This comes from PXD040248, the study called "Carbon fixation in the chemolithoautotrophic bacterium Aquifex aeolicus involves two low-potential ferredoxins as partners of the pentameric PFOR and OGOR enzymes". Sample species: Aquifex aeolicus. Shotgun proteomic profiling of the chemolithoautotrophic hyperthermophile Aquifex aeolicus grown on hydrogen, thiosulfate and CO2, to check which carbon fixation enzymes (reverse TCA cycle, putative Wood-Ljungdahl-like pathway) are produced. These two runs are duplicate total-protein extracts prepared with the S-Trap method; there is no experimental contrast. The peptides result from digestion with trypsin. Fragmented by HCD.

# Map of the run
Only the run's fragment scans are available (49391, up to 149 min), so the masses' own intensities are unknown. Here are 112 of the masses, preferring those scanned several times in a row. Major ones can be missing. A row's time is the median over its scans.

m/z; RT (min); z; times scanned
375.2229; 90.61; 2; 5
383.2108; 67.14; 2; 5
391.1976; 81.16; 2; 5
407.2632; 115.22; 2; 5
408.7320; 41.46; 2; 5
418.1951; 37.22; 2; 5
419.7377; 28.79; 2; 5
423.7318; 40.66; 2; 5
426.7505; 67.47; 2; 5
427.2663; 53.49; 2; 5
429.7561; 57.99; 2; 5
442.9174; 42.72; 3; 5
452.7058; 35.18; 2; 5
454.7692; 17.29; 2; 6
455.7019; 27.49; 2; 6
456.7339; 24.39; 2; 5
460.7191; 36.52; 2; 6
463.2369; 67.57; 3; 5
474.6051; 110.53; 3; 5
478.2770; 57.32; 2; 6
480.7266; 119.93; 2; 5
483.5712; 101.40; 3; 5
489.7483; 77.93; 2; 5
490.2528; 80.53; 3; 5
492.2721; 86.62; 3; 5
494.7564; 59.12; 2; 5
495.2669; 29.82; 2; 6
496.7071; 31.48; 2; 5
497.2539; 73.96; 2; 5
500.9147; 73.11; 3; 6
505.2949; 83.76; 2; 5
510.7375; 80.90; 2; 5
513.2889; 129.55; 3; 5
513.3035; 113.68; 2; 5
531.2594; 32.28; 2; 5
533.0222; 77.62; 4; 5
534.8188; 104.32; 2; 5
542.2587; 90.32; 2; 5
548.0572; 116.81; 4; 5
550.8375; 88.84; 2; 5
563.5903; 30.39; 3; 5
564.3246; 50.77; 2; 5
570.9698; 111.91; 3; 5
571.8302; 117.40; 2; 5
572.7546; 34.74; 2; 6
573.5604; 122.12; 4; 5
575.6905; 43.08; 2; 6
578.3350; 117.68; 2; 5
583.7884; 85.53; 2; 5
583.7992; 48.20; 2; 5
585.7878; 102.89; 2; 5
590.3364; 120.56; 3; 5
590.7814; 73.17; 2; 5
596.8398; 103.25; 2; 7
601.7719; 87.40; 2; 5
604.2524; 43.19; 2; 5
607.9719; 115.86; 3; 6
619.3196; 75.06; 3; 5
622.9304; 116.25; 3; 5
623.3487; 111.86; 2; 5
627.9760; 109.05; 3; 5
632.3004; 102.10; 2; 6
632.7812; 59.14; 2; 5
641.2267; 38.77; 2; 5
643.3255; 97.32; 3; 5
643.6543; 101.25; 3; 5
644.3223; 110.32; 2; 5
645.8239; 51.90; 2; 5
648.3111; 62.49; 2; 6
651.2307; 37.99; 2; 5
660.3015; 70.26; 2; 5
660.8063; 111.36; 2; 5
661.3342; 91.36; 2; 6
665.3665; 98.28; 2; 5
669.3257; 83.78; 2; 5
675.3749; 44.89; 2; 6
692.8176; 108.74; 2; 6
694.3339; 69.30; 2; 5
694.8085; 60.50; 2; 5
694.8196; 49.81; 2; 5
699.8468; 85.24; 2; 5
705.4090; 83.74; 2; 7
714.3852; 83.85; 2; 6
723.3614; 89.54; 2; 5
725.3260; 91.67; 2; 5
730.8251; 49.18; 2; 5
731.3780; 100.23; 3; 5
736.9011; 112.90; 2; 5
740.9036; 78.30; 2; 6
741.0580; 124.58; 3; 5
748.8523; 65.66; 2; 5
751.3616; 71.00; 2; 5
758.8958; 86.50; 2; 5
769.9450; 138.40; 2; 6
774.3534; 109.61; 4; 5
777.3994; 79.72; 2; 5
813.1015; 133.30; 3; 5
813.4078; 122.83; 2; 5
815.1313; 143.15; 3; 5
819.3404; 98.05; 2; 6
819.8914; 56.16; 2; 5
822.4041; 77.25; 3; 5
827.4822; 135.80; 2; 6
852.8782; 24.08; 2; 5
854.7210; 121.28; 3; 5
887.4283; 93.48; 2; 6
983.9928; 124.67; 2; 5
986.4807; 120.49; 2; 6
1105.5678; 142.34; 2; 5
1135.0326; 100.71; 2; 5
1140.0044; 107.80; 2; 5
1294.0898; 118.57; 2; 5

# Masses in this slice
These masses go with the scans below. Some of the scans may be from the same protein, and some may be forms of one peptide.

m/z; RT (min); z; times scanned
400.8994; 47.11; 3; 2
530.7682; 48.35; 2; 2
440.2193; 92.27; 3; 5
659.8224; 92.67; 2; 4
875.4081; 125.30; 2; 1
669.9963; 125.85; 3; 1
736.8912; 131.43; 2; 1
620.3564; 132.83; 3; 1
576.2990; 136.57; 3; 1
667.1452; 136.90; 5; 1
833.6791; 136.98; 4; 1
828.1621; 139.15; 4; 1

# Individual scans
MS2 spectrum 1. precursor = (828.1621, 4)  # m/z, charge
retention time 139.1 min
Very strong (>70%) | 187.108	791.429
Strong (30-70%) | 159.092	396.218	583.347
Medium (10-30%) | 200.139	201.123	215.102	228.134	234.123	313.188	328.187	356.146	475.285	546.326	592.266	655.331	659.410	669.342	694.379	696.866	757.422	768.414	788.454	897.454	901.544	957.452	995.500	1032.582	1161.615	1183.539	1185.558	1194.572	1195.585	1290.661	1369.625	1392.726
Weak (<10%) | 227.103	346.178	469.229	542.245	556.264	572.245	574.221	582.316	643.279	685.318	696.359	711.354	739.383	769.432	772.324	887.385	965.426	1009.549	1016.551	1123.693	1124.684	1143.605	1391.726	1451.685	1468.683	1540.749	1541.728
Peak identities:
| m/z | ion |
|---|---|
| 694.379 | y6 |
| 791.429 | y7 +P |
| 396.218 | y7^2+ |
| 582.316 | y11^2+ |
| 215.102 | b2 +DV |
| 328.187 | b3 +L |
| 187.108 | a2 |
| 228.134 | GAV internal |
Best match: DVLIGAVMEHIEEAGVHSGDSATSIPPYSLSK
Estimated confidence: 0.60
Not ruled out: anything else (0.40)
Protein: Carbamoyl phosphate synthase large chain, C-terminal section (carB2, O67233), if the peptide is right

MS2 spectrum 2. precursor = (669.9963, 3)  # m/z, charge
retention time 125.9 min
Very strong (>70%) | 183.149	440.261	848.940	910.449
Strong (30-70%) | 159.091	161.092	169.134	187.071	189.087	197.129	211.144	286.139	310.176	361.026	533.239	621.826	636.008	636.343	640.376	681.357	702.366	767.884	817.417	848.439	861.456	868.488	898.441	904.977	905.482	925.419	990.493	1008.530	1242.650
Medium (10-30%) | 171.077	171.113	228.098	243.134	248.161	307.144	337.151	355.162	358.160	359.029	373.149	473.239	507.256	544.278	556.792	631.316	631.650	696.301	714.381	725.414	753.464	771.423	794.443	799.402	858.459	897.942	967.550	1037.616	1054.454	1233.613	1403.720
Peak identities:
| m/z | ion |
|---|---|
| 310.176 | y2 +YK |
| 473.239 | y3 +Y |
| 544.278 | y4 +A |
| 714.381 | y6 +GL |
| 861.456 | y7 +F |
| 990.493 | y8 +E |
| 1233.613 | y10 +DK |
| 1403.720 | y12 +GI |
| 702.366 | y12^2+ |
| 767.884 | y13^2+ +M |
| 817.417 | y14^2+ +V |
| 910.449 | y16^2+ +GE |
| 189.087 | b2 +ST |
| 171.077 | b2-H2O |
| 228.098 | b3-H2O |
| 161.092 | a2 |
| 286.139 | GEV internal |
Best match: STGEVMGIDKEFGLAYYK
Estimated confidence: 0.99
Not ruled out: nothing close
Protein: Carbamoyl phosphate synthase large chain, C-terminal section (carB2, O67233)

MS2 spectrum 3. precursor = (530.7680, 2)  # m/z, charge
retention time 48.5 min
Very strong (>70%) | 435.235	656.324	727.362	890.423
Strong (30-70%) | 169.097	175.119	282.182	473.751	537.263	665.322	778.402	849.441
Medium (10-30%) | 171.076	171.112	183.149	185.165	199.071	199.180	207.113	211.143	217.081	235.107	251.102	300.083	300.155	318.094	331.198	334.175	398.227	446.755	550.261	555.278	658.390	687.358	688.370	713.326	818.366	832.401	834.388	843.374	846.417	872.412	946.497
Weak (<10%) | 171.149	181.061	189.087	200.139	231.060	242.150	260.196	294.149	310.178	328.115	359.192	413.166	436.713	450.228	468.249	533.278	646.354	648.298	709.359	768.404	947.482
Peak identities:
| m/z | ion |
|---|---|
| 310.178 | y2 +YK |
| 468.249 | y4 +GT |
| 555.278 | y5 +S |
| 656.324 | y6 +T |
| 727.362 | y7 +A |
| 890.423 | y8 +Y |
| 171.112 | b2 +GI |
| 334.175 | b3 +Y |
| 537.263 | y5-H2O |
| 872.412 | y8-H2O |
| 436.713 | y8-H2O^2+ |
Best match: GIYATSGTYK
Estimated confidence: 0.99
Not ruled out: nothing close
Protein: Carbamoyl phosphate synthase large chain, C-terminal section (carB2, O67233)

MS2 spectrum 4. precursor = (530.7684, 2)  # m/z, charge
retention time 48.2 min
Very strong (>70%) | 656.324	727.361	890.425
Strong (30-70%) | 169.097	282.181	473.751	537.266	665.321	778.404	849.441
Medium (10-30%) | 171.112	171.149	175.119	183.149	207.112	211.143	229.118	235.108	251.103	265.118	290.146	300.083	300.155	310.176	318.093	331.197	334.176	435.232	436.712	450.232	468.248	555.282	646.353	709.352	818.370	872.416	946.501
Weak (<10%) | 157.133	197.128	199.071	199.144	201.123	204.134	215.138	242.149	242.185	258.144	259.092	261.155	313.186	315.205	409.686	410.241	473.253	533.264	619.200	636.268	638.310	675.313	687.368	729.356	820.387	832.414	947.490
The same precursor as scan 3 and at about the same time. Recurring here: that scan's b2, b3, y2, y4, y5, y6, y7 and y8.
Peak identities:
| m/z | ion |
|---|---|
| 310.176 | y2 +YK |
| 468.248 | y4 +GT |
| 555.282 | y5 +S |
| 656.324 | y6 +T |
| 727.361 | y7 +A |
| 890.425 | y8 +Y |
| 171.112 | b2 +GI |
| 334.176 | b3 +Y |
| 450.232 | y4-H2O |
| 537.266 | y5-H2O |
| 638.310 | y6-H2O |
| 709.352 | y7-H2O |
| 872.416 | y8-H2O |
| 436.712 | y8-H2O^2+ |
Best match: GIYATSGTYK
Estimated confidence: 0.99
Not ruled out: nothing close
Protein: Carbamoyl phosphate synthase large chain, C-terminal section (carB2, O67233)

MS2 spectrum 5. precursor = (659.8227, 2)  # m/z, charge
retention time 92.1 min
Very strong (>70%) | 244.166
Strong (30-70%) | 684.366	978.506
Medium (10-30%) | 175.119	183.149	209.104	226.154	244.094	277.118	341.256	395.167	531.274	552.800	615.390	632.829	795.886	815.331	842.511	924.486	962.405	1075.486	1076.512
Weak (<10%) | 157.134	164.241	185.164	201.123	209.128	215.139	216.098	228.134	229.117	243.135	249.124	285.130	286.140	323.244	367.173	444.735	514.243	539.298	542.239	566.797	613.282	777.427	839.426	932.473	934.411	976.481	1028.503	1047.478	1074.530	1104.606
Peak identities:
| m/z | ion |
|---|---|
| 244.166 | y2 +PK |
| 777.427 | y7 |
| 924.486 | y8 +F |
| 531.274 | y9^2+ +H |
| 566.797 | y10^2+ +A |
| 395.167 | b4 |
| 542.239 | b5 +F |
| 613.282 | b6 +A |
| 815.331 | b8 +SD |
| 962.405 | b9 +F |
| 1075.486 | b10 +L |
| 226.154 | y2-H2O |
| 367.173 | a4 |
| 514.243 | a5 |
| 934.411 | a9 |
Best match: GEAHFASDFLPK
Estimated confidence: 0.99
Not ruled out: nothing close
Protein: Carbamoyl phosphate synthase large chain, C-terminal section (carB2, O67233)

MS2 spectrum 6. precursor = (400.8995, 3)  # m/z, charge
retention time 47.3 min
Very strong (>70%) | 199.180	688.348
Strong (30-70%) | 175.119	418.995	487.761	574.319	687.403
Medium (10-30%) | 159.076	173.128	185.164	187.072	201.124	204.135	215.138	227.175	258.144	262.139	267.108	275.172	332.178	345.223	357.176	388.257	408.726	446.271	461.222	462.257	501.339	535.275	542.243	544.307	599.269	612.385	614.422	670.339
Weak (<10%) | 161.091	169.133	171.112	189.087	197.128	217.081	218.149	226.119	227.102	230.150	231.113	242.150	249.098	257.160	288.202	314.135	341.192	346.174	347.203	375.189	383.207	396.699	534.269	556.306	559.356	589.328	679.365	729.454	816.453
Peak identities:
| m/z | ion |
|---|---|
| 262.139 | y2 +DK |
| 462.257 | y4 +SI |
| 688.348 | y6 +PE |
| 816.453 | y7 +K |
| 408.726 | y7^2+ |
| 487.761 | y9^2+ +GT |
| 544.307 | y10^2+ +L |
| 227.175 | b2 +IL |
| 670.339 | y6-H2O |
| 199.180 | a2 |
| 314.135 | PES internal |
| 542.243 | PESID internal |
Best match: ILGTKPESIDK
Estimated confidence: 0.99
Not ruled out: nothing close
Protein: Carbamoyl phosphate synthase large chain, C-terminal section (carB2, O67233)

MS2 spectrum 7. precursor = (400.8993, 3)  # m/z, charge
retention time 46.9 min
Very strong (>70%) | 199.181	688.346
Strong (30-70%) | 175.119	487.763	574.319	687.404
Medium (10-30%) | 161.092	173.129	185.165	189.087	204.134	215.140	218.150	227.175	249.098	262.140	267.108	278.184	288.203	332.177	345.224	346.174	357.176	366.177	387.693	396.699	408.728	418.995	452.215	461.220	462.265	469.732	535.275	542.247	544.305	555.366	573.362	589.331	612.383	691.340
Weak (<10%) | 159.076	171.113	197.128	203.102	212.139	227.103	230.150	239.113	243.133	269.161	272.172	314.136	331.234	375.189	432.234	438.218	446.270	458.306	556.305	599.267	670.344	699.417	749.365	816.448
The same precursor as scan 6 and at about the same time. The peaks in common include scan 6's b2, y2, y6, y7, y7^2+, y9^2+ and y10^2+.
Peak identities:
| m/z | ion |
|---|---|
| 262.140 | y2 +DK |
| 688.346 | y6 |
| 816.448 | y7 +K |
| 408.728 | y7^2+ |
| 487.763 | y9^2+ +GT |
| 544.305 | y10^2+ +L |
| 227.175 | b2 +IL |
| 670.344 | y6-H2O |
| 199.181 | a2 |
| 314.136 | PES internal |
| 542.247 | PESID internal |
Best match: ILGTKPESIDK
Estimated confidence: 0.99
Not ruled out: nothing close
Protein: Carbamoyl phosphate synthase large chain, C-terminal section (carB2, O67233)

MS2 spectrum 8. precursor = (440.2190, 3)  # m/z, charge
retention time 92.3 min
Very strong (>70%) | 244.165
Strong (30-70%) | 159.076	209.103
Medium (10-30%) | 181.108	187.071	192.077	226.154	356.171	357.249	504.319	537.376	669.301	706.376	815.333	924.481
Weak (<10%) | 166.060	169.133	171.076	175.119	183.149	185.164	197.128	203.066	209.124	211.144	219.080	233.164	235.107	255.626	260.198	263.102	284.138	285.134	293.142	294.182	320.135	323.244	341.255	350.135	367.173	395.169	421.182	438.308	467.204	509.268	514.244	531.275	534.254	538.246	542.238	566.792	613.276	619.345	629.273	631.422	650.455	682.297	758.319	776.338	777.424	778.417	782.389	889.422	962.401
Same neutral mass as scan 5, in a different charge state and at about the same time. Recurring here: that scan's b5, b6, b8, b9, y2, y8, y9^2+ and y10^2+.
Peak identities:
| m/z | ion |
|---|---|
| 244.165 | y2 +PK |
| 357.249 | y3 +L |
| 504.319 | y4 +F |
| 619.345 | y5 +D |
| 706.376 | y6 +S |
| 924.481 | y8 +FA |
| 531.275 | y9^2+ +H |
| 566.792 | y10^2+ +A |
| 187.071 | b2 +GE |
| 395.169 | b4 +AH |
| 542.238 | b5 +F |
| 613.276 | b6 +A |
| 815.333 | b8 +SD |
| 962.401 | b9 +F |
| 538.246 | b10^2+ +L |
| 226.154 | y2-H2O |
| 682.297 | b7-H2O |
| 159.076 | a2 |
| 367.173 | a4 |
| 514.244 | a5 |
| 181.108 | AH-CO internal |
| 183.149 | LP-CO internal |
| 203.066 | SD internal |
| 209.103 | AH internal |
| 211.144 | LP internal |
| 235.107 | DF-CO internal |
| 263.102 | DF internal |
| 285.134 | HF internal |
| 350.135 | SDF internal |
| 356.171 | AHF internal |
Best match: GEAHFASDFLPK
Estimated confidence: 0.99
Not ruled out: nothing close
Protein: Carbamoyl phosphate synthase large chain, C-terminal section (carB2, O67233)

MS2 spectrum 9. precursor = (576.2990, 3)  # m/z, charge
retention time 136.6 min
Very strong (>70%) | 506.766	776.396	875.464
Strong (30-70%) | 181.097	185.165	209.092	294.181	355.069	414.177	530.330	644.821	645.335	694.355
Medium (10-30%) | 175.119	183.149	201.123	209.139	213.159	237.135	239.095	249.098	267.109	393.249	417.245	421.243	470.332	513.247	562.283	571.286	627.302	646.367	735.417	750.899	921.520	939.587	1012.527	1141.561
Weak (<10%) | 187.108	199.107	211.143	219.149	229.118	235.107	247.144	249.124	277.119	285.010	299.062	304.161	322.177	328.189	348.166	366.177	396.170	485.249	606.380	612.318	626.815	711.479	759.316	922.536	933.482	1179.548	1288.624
Peak identities:
| m/z | ion |
|---|---|
| 175.119 | y1 +R |
| 304.161 | y2 +E |
| 417.245 | y3 +I |
| 530.330 | y4 +I |
| 776.396 | y6 +MD |
| 875.464 | y7 +V |
| 1012.527 | y8 +H |
| 506.766 | y8^2+ |
| 1141.561 | y9 +E |
| 571.286 | y9^2+ |
| 1288.624 | y10 +F |
| 644.821 | y10^2+ |
| 694.355 | y11^2+ +V |
| 750.899 | y12^2+ +I |
| 562.283 | y9-H2O^2+ |
| 209.092 | b2-H2O |
| 322.177 | b3-H2O |
| 421.243 | b4-H2O |
| 933.482 | b8-H2O |
| 1179.548 | b10-H2O |
| 199.107 | a2 |
| 183.149 | PI-CO internal |
| 185.165 | IV-CO internal |
| 201.123 | DI-CO internal |
| 209.139 | HV-CO internal |
| 211.143 | PI internal |
| 213.159 | IV internal |
| 219.149 | VF-CO internal |
| 229.118 | DI internal |
| 237.135 | HV internal |
| 247.144 | VF internal |
| 249.098 | EH-H2O internal |
| 249.124 | FE-CO internal |
| 267.109 | EH internal |
| 277.119 | FE internal |
| 348.166 | EHV-H2O internal |
| 366.177 | EHV internal |
| 414.177 | FEH internal |
| 513.247 | VFEH internal |
Best match: EPIVFEHVMDIIER
Estimated confidence: 0.99
Not ruled out: nothing close
Protein: Carbamoyl phosphate synthase large chain, C-terminal section (carB2, O67233)

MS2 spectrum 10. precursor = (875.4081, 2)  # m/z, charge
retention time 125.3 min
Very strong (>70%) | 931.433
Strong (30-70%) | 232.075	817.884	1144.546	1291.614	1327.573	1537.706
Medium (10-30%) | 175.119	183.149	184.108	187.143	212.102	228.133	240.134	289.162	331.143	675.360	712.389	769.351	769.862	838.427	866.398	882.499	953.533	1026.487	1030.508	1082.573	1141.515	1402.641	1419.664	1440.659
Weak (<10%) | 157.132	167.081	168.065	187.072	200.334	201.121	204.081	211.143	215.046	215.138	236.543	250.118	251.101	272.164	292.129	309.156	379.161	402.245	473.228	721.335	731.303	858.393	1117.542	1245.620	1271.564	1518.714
Peak identities:
| m/z | ion |
|---|---|
| 175.119 | y1 +R |
| 931.433 | y7 |
| 1030.508 | y8 +V |
| 1144.546 | y9 +N |
| 1291.614 | y10 +F |
| 1419.664 | y11 +Q |
| 232.075 | b2 +AC[Carbamidomethyl] |
| 331.143 | b3 +V |
| 1402.641 | y11-NH3 |
| 204.081 | a2 |
| 866.398 | prec-H2O^2+ |
Best match: AC[Carbamidomethyl]VQFNVPYYTTMR
Estimated confidence: 0.99
Not ruled out: nothing close
Protein: Carbamoyl phosphate synthase large chain, C-terminal section (carB2, O67233)

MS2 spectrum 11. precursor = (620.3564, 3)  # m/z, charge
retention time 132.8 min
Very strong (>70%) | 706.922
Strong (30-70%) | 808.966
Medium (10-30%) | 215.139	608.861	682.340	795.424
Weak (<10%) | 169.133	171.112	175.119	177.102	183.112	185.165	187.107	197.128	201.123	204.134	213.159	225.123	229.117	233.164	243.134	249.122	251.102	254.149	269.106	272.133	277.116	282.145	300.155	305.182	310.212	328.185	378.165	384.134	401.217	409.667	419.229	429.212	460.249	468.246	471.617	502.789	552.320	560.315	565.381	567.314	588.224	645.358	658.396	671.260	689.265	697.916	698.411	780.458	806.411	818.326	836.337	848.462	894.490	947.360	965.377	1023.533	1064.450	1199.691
Peak identities:
| m/z | ion |
|---|---|
| 175.119 | y1 +R |
| 848.462 | y8 |
| 502.789 | y9^2+ +R |
| 552.320 | y10^2+ +V |
| 608.861 | y11^2+ +L |
| 658.396 | y12^2+ +V |
| 706.922 | y13^2+ +P |
| 780.458 | y14^2+ +F |
| 808.966 | y15^2+ +G |
| 243.134 | b2 +EI |
| 300.155 | b3 +G |
| 272.133 | y3-NH3 |
| 1199.691 | y11-NH3 |
| 697.916 | y13-H2O^2+ |
| 698.411 | y13-NH3^2+ |
| 225.123 | b2-H2O |
| 282.145 | b3-H2O |
| 429.212 | b4-H2O |
| 215.139 | a2 |
| 169.133 | PV-CO internal |
| 171.112 | IG internal |
| 185.165 | VL-CO internal |
| 197.128 | PV internal |
| 213.159 | VL internal |
| 251.102 | SY internal |
| 310.212 | PVL internal |
| 401.217 | GFPV internal |
| 565.381 | PVLVR internal |
Best match: EIGFPVLVRPSYVLGGR
Estimated confidence: 0.99
Not ruled out: nothing close
Protein: Carbamoyl phosphate synthase large chain, C-terminal section (carB2, O67233)
Likely also present: MHDGFTFEVLDVYTGK, charge 3, m/z 620.29; its peaks: y2 204.134, b2 269.106, y3 305.182, b3 384.134, y4 468.246, y5 567.314, b5 588.224, y6 682.340, y7 795.424, b7 836.337, y8 894.490, b8 965.377, y9 1023.533, b9 1064.450

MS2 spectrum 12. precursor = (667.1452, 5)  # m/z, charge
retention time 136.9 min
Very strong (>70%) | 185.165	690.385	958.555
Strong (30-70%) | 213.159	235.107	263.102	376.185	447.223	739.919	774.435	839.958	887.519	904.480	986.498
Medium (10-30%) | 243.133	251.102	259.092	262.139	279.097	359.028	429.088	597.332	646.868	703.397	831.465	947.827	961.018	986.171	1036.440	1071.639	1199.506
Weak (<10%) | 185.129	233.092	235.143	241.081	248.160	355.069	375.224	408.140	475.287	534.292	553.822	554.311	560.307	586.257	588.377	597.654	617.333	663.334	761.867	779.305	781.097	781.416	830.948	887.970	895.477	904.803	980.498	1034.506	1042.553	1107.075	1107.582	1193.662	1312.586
Peak identities:
| m/z | ion |
|---|---|
| 262.139 | y2 +DK |
| 375.224 | y3 +I |
| 553.822 | y9^2+ |
| 1193.662 | y10 +S |
| 597.332 | y10^2+ |
| 646.868 | y11^2+ +V |
| 690.385 | y12^2+ +S |
| 739.919 | y13^2+ +V |
| 839.958 | y15^2+ +EA |
| 560.307 | y15^3+ |
| 904.480 | y16^2+ +E |
| 961.018 | y17^2+ +L |
| 1042.553 | y18^2+ +Y |
| 1107.075 | y19^2+ +E |
| 904.803 | y23^3+ |
| 947.827 | y24^3+ +E |
| 986.171 | y25^3+ +D |
| 213.159 | b2 +IV |
| 986.498 | b25^3+ |
| 830.948 | y15-H2O^2+ |
| 895.477 | y16-H2O^2+ |
| 185.165 | a2 |
| 241.081 | EE-H2O internal |
| 243.133 | EL internal |
| 251.102 | YD-CO internal |
| 259.092 | EE internal |
| 279.097 | YD internal |
| 408.140 | YDE internal |
| 534.292 | LKEY internal |
| 1107.582 | y19^2+ isotope |
Best match: IVYDEEELKEYLEEAVSVSHERPVLIDK
Estimated confidence: 0.99
Not ruled out: nothing close
Protein: Carbamoyl phosphate synthase large chain, C-terminal section (carB2, O67233)
Likely also present: DFIALADLNITK, charge 2, m/z 667.37; its peaks: y2 248.160, b2 263.102, b3 376.185, b4 447.223, y4 475.287, y6 703.397, y7 774.435, y8 887.519, y9 958.555, y10 1071.639

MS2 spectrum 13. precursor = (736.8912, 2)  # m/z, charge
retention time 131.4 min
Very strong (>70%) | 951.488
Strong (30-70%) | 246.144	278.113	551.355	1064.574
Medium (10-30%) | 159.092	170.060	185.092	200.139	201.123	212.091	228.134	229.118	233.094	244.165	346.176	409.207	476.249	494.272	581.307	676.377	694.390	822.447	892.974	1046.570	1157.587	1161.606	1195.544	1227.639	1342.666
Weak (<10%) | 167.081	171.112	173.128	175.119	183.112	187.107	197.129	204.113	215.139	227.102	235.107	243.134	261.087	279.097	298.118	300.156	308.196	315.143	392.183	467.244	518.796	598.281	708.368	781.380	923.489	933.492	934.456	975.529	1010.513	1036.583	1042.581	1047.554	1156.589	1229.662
Peak identities:
| m/z | ion |
|---|---|
| 246.144 | y2 +NI |
| 409.207 | y3 +Y |
| 171.112 | b2 +GL |
| 494.272 | b5 +SVH |
| 581.307 | b6 +S |
| 694.390 | b7 +L |
| 822.447 | b8 +Q |
| 951.488 | b9 +E |
| 476.249 | b9^2+ |
| 1064.574 | b10 +I |
| 1227.639 | b11 +Y |
| 228.134 | y2-H2O |
| 229.118 | y2-NH3 |
| 392.183 | y3-NH3 |
| 676.377 | b7-H2O |
| 934.456 | b9-NH3 |
| 467.244 | b9-H2O^2+ |
| 1046.570 | b10-H2O |
| 1047.554 | b10-NH3 |
| 923.489 | a9 |
| 1036.583 | a10 |
| 173.128 | LS-CO internal |
| 183.112 | LS-H2O internal |
| 187.107 | SV internal |
| 201.123 | LS internal |
| 215.139 | EI-CO internal |
| 243.134 | EI internal |
| 278.113 | YN internal |
Best match: GLSVHSLQEIYNI
Estimated confidence: 0.99
Not ruled out: nothing close
Protein: Carbamoyl phosphate synthase large chain, C-terminal section (carB2, O67233)

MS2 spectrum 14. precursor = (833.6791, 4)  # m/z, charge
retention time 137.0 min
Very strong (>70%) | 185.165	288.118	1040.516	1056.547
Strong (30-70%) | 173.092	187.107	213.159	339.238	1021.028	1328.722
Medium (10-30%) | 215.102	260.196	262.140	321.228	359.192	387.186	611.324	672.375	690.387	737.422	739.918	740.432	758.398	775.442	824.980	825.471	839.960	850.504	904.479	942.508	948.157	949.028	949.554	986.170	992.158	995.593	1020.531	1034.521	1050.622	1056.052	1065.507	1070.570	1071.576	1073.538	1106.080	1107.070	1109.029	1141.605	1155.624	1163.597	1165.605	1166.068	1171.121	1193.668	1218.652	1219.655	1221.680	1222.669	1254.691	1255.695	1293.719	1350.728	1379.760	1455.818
The same neutral mass as scan 12, at another charge and at about the same time. Shared peaks include that scan's y2, y10, y12^2+, y13^2+, y15^2+, y16^2+, y19^2+ and y25^3+.
Peak identities:
| m/z | ion |
|---|---|
| 262.140 | y2 +DK |
| 1193.668 | y10 |
| 1379.760 | y12 +SV |
| 690.387 | y12^2+ |
| 739.918 | y13^2+ +V |
| 775.442 | y14^2+ +A |
| 839.960 | y15^2+ +E |
| 904.479 | y16^2+ +E |
| 1107.070 | y19^2+ +EYL |
| 1171.121 | y20^2+ +K |
| 986.170 | y25^3+ |
| 1040.516 | y26^3+ +Y |
| 1073.538 | y27^3+ +V |
| 213.159 | b2 +IV |
| 1218.652 | y21-H2O^2+ |
| 185.165 | a2 |
| 387.186 | EAVS internal |
Best match: IVYDEEELKEYLEEAVSVSHERPVLIDK
Estimated confidence: 0.90
Not ruled out: nothing close
Protein: Carbamoyl phosphate synthase large chain, C-terminal section (carB2, O67233)

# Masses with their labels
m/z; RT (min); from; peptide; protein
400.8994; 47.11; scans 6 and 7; ILGTKPESIDK; carB2
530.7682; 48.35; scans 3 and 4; GIYATSGTYK; carB2
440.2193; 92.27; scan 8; GEAHFASDFLPK; carB2
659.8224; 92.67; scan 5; GEAHFASDFLPK; carB2
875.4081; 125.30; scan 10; AC[Carbamidomethyl]VQFNVPYYTTMR; carB2
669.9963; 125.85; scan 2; STGEVMGIDKEFGLAYYK; carB2
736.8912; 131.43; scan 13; GLSVHSLQEIYNI; carB2
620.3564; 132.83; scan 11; EIGFPVLVRPSYVLGGR; carB2
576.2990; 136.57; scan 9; EPIVFEHVMDIIER; carB2
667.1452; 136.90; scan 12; IVYDEEELKEYLEEAVSVSHERPVLIDK; carB2
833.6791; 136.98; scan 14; IVYDEEELKEYLEEAVSVSHERPVLIDK; carB2
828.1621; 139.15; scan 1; DVLIGAVMEHIEEAGVHSGDSATSIPPYSLSK (uncertain); carB2, if the peptide is right

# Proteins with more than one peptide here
- Scans 2, 3, 4, 5, 6, 7, 8, 9, 10, 11, 12, 13 and 14: 9 peptides of Carbamoyl phosphate synthase large chain, C-terminal section (carB2, O67233). These scans cover residues 62-75, 104-114, 150-166, 170-197, 331-342, 372-389, 429-438, 491-504 and 525-537 of its 537 residues. Scan 1 may belong here too.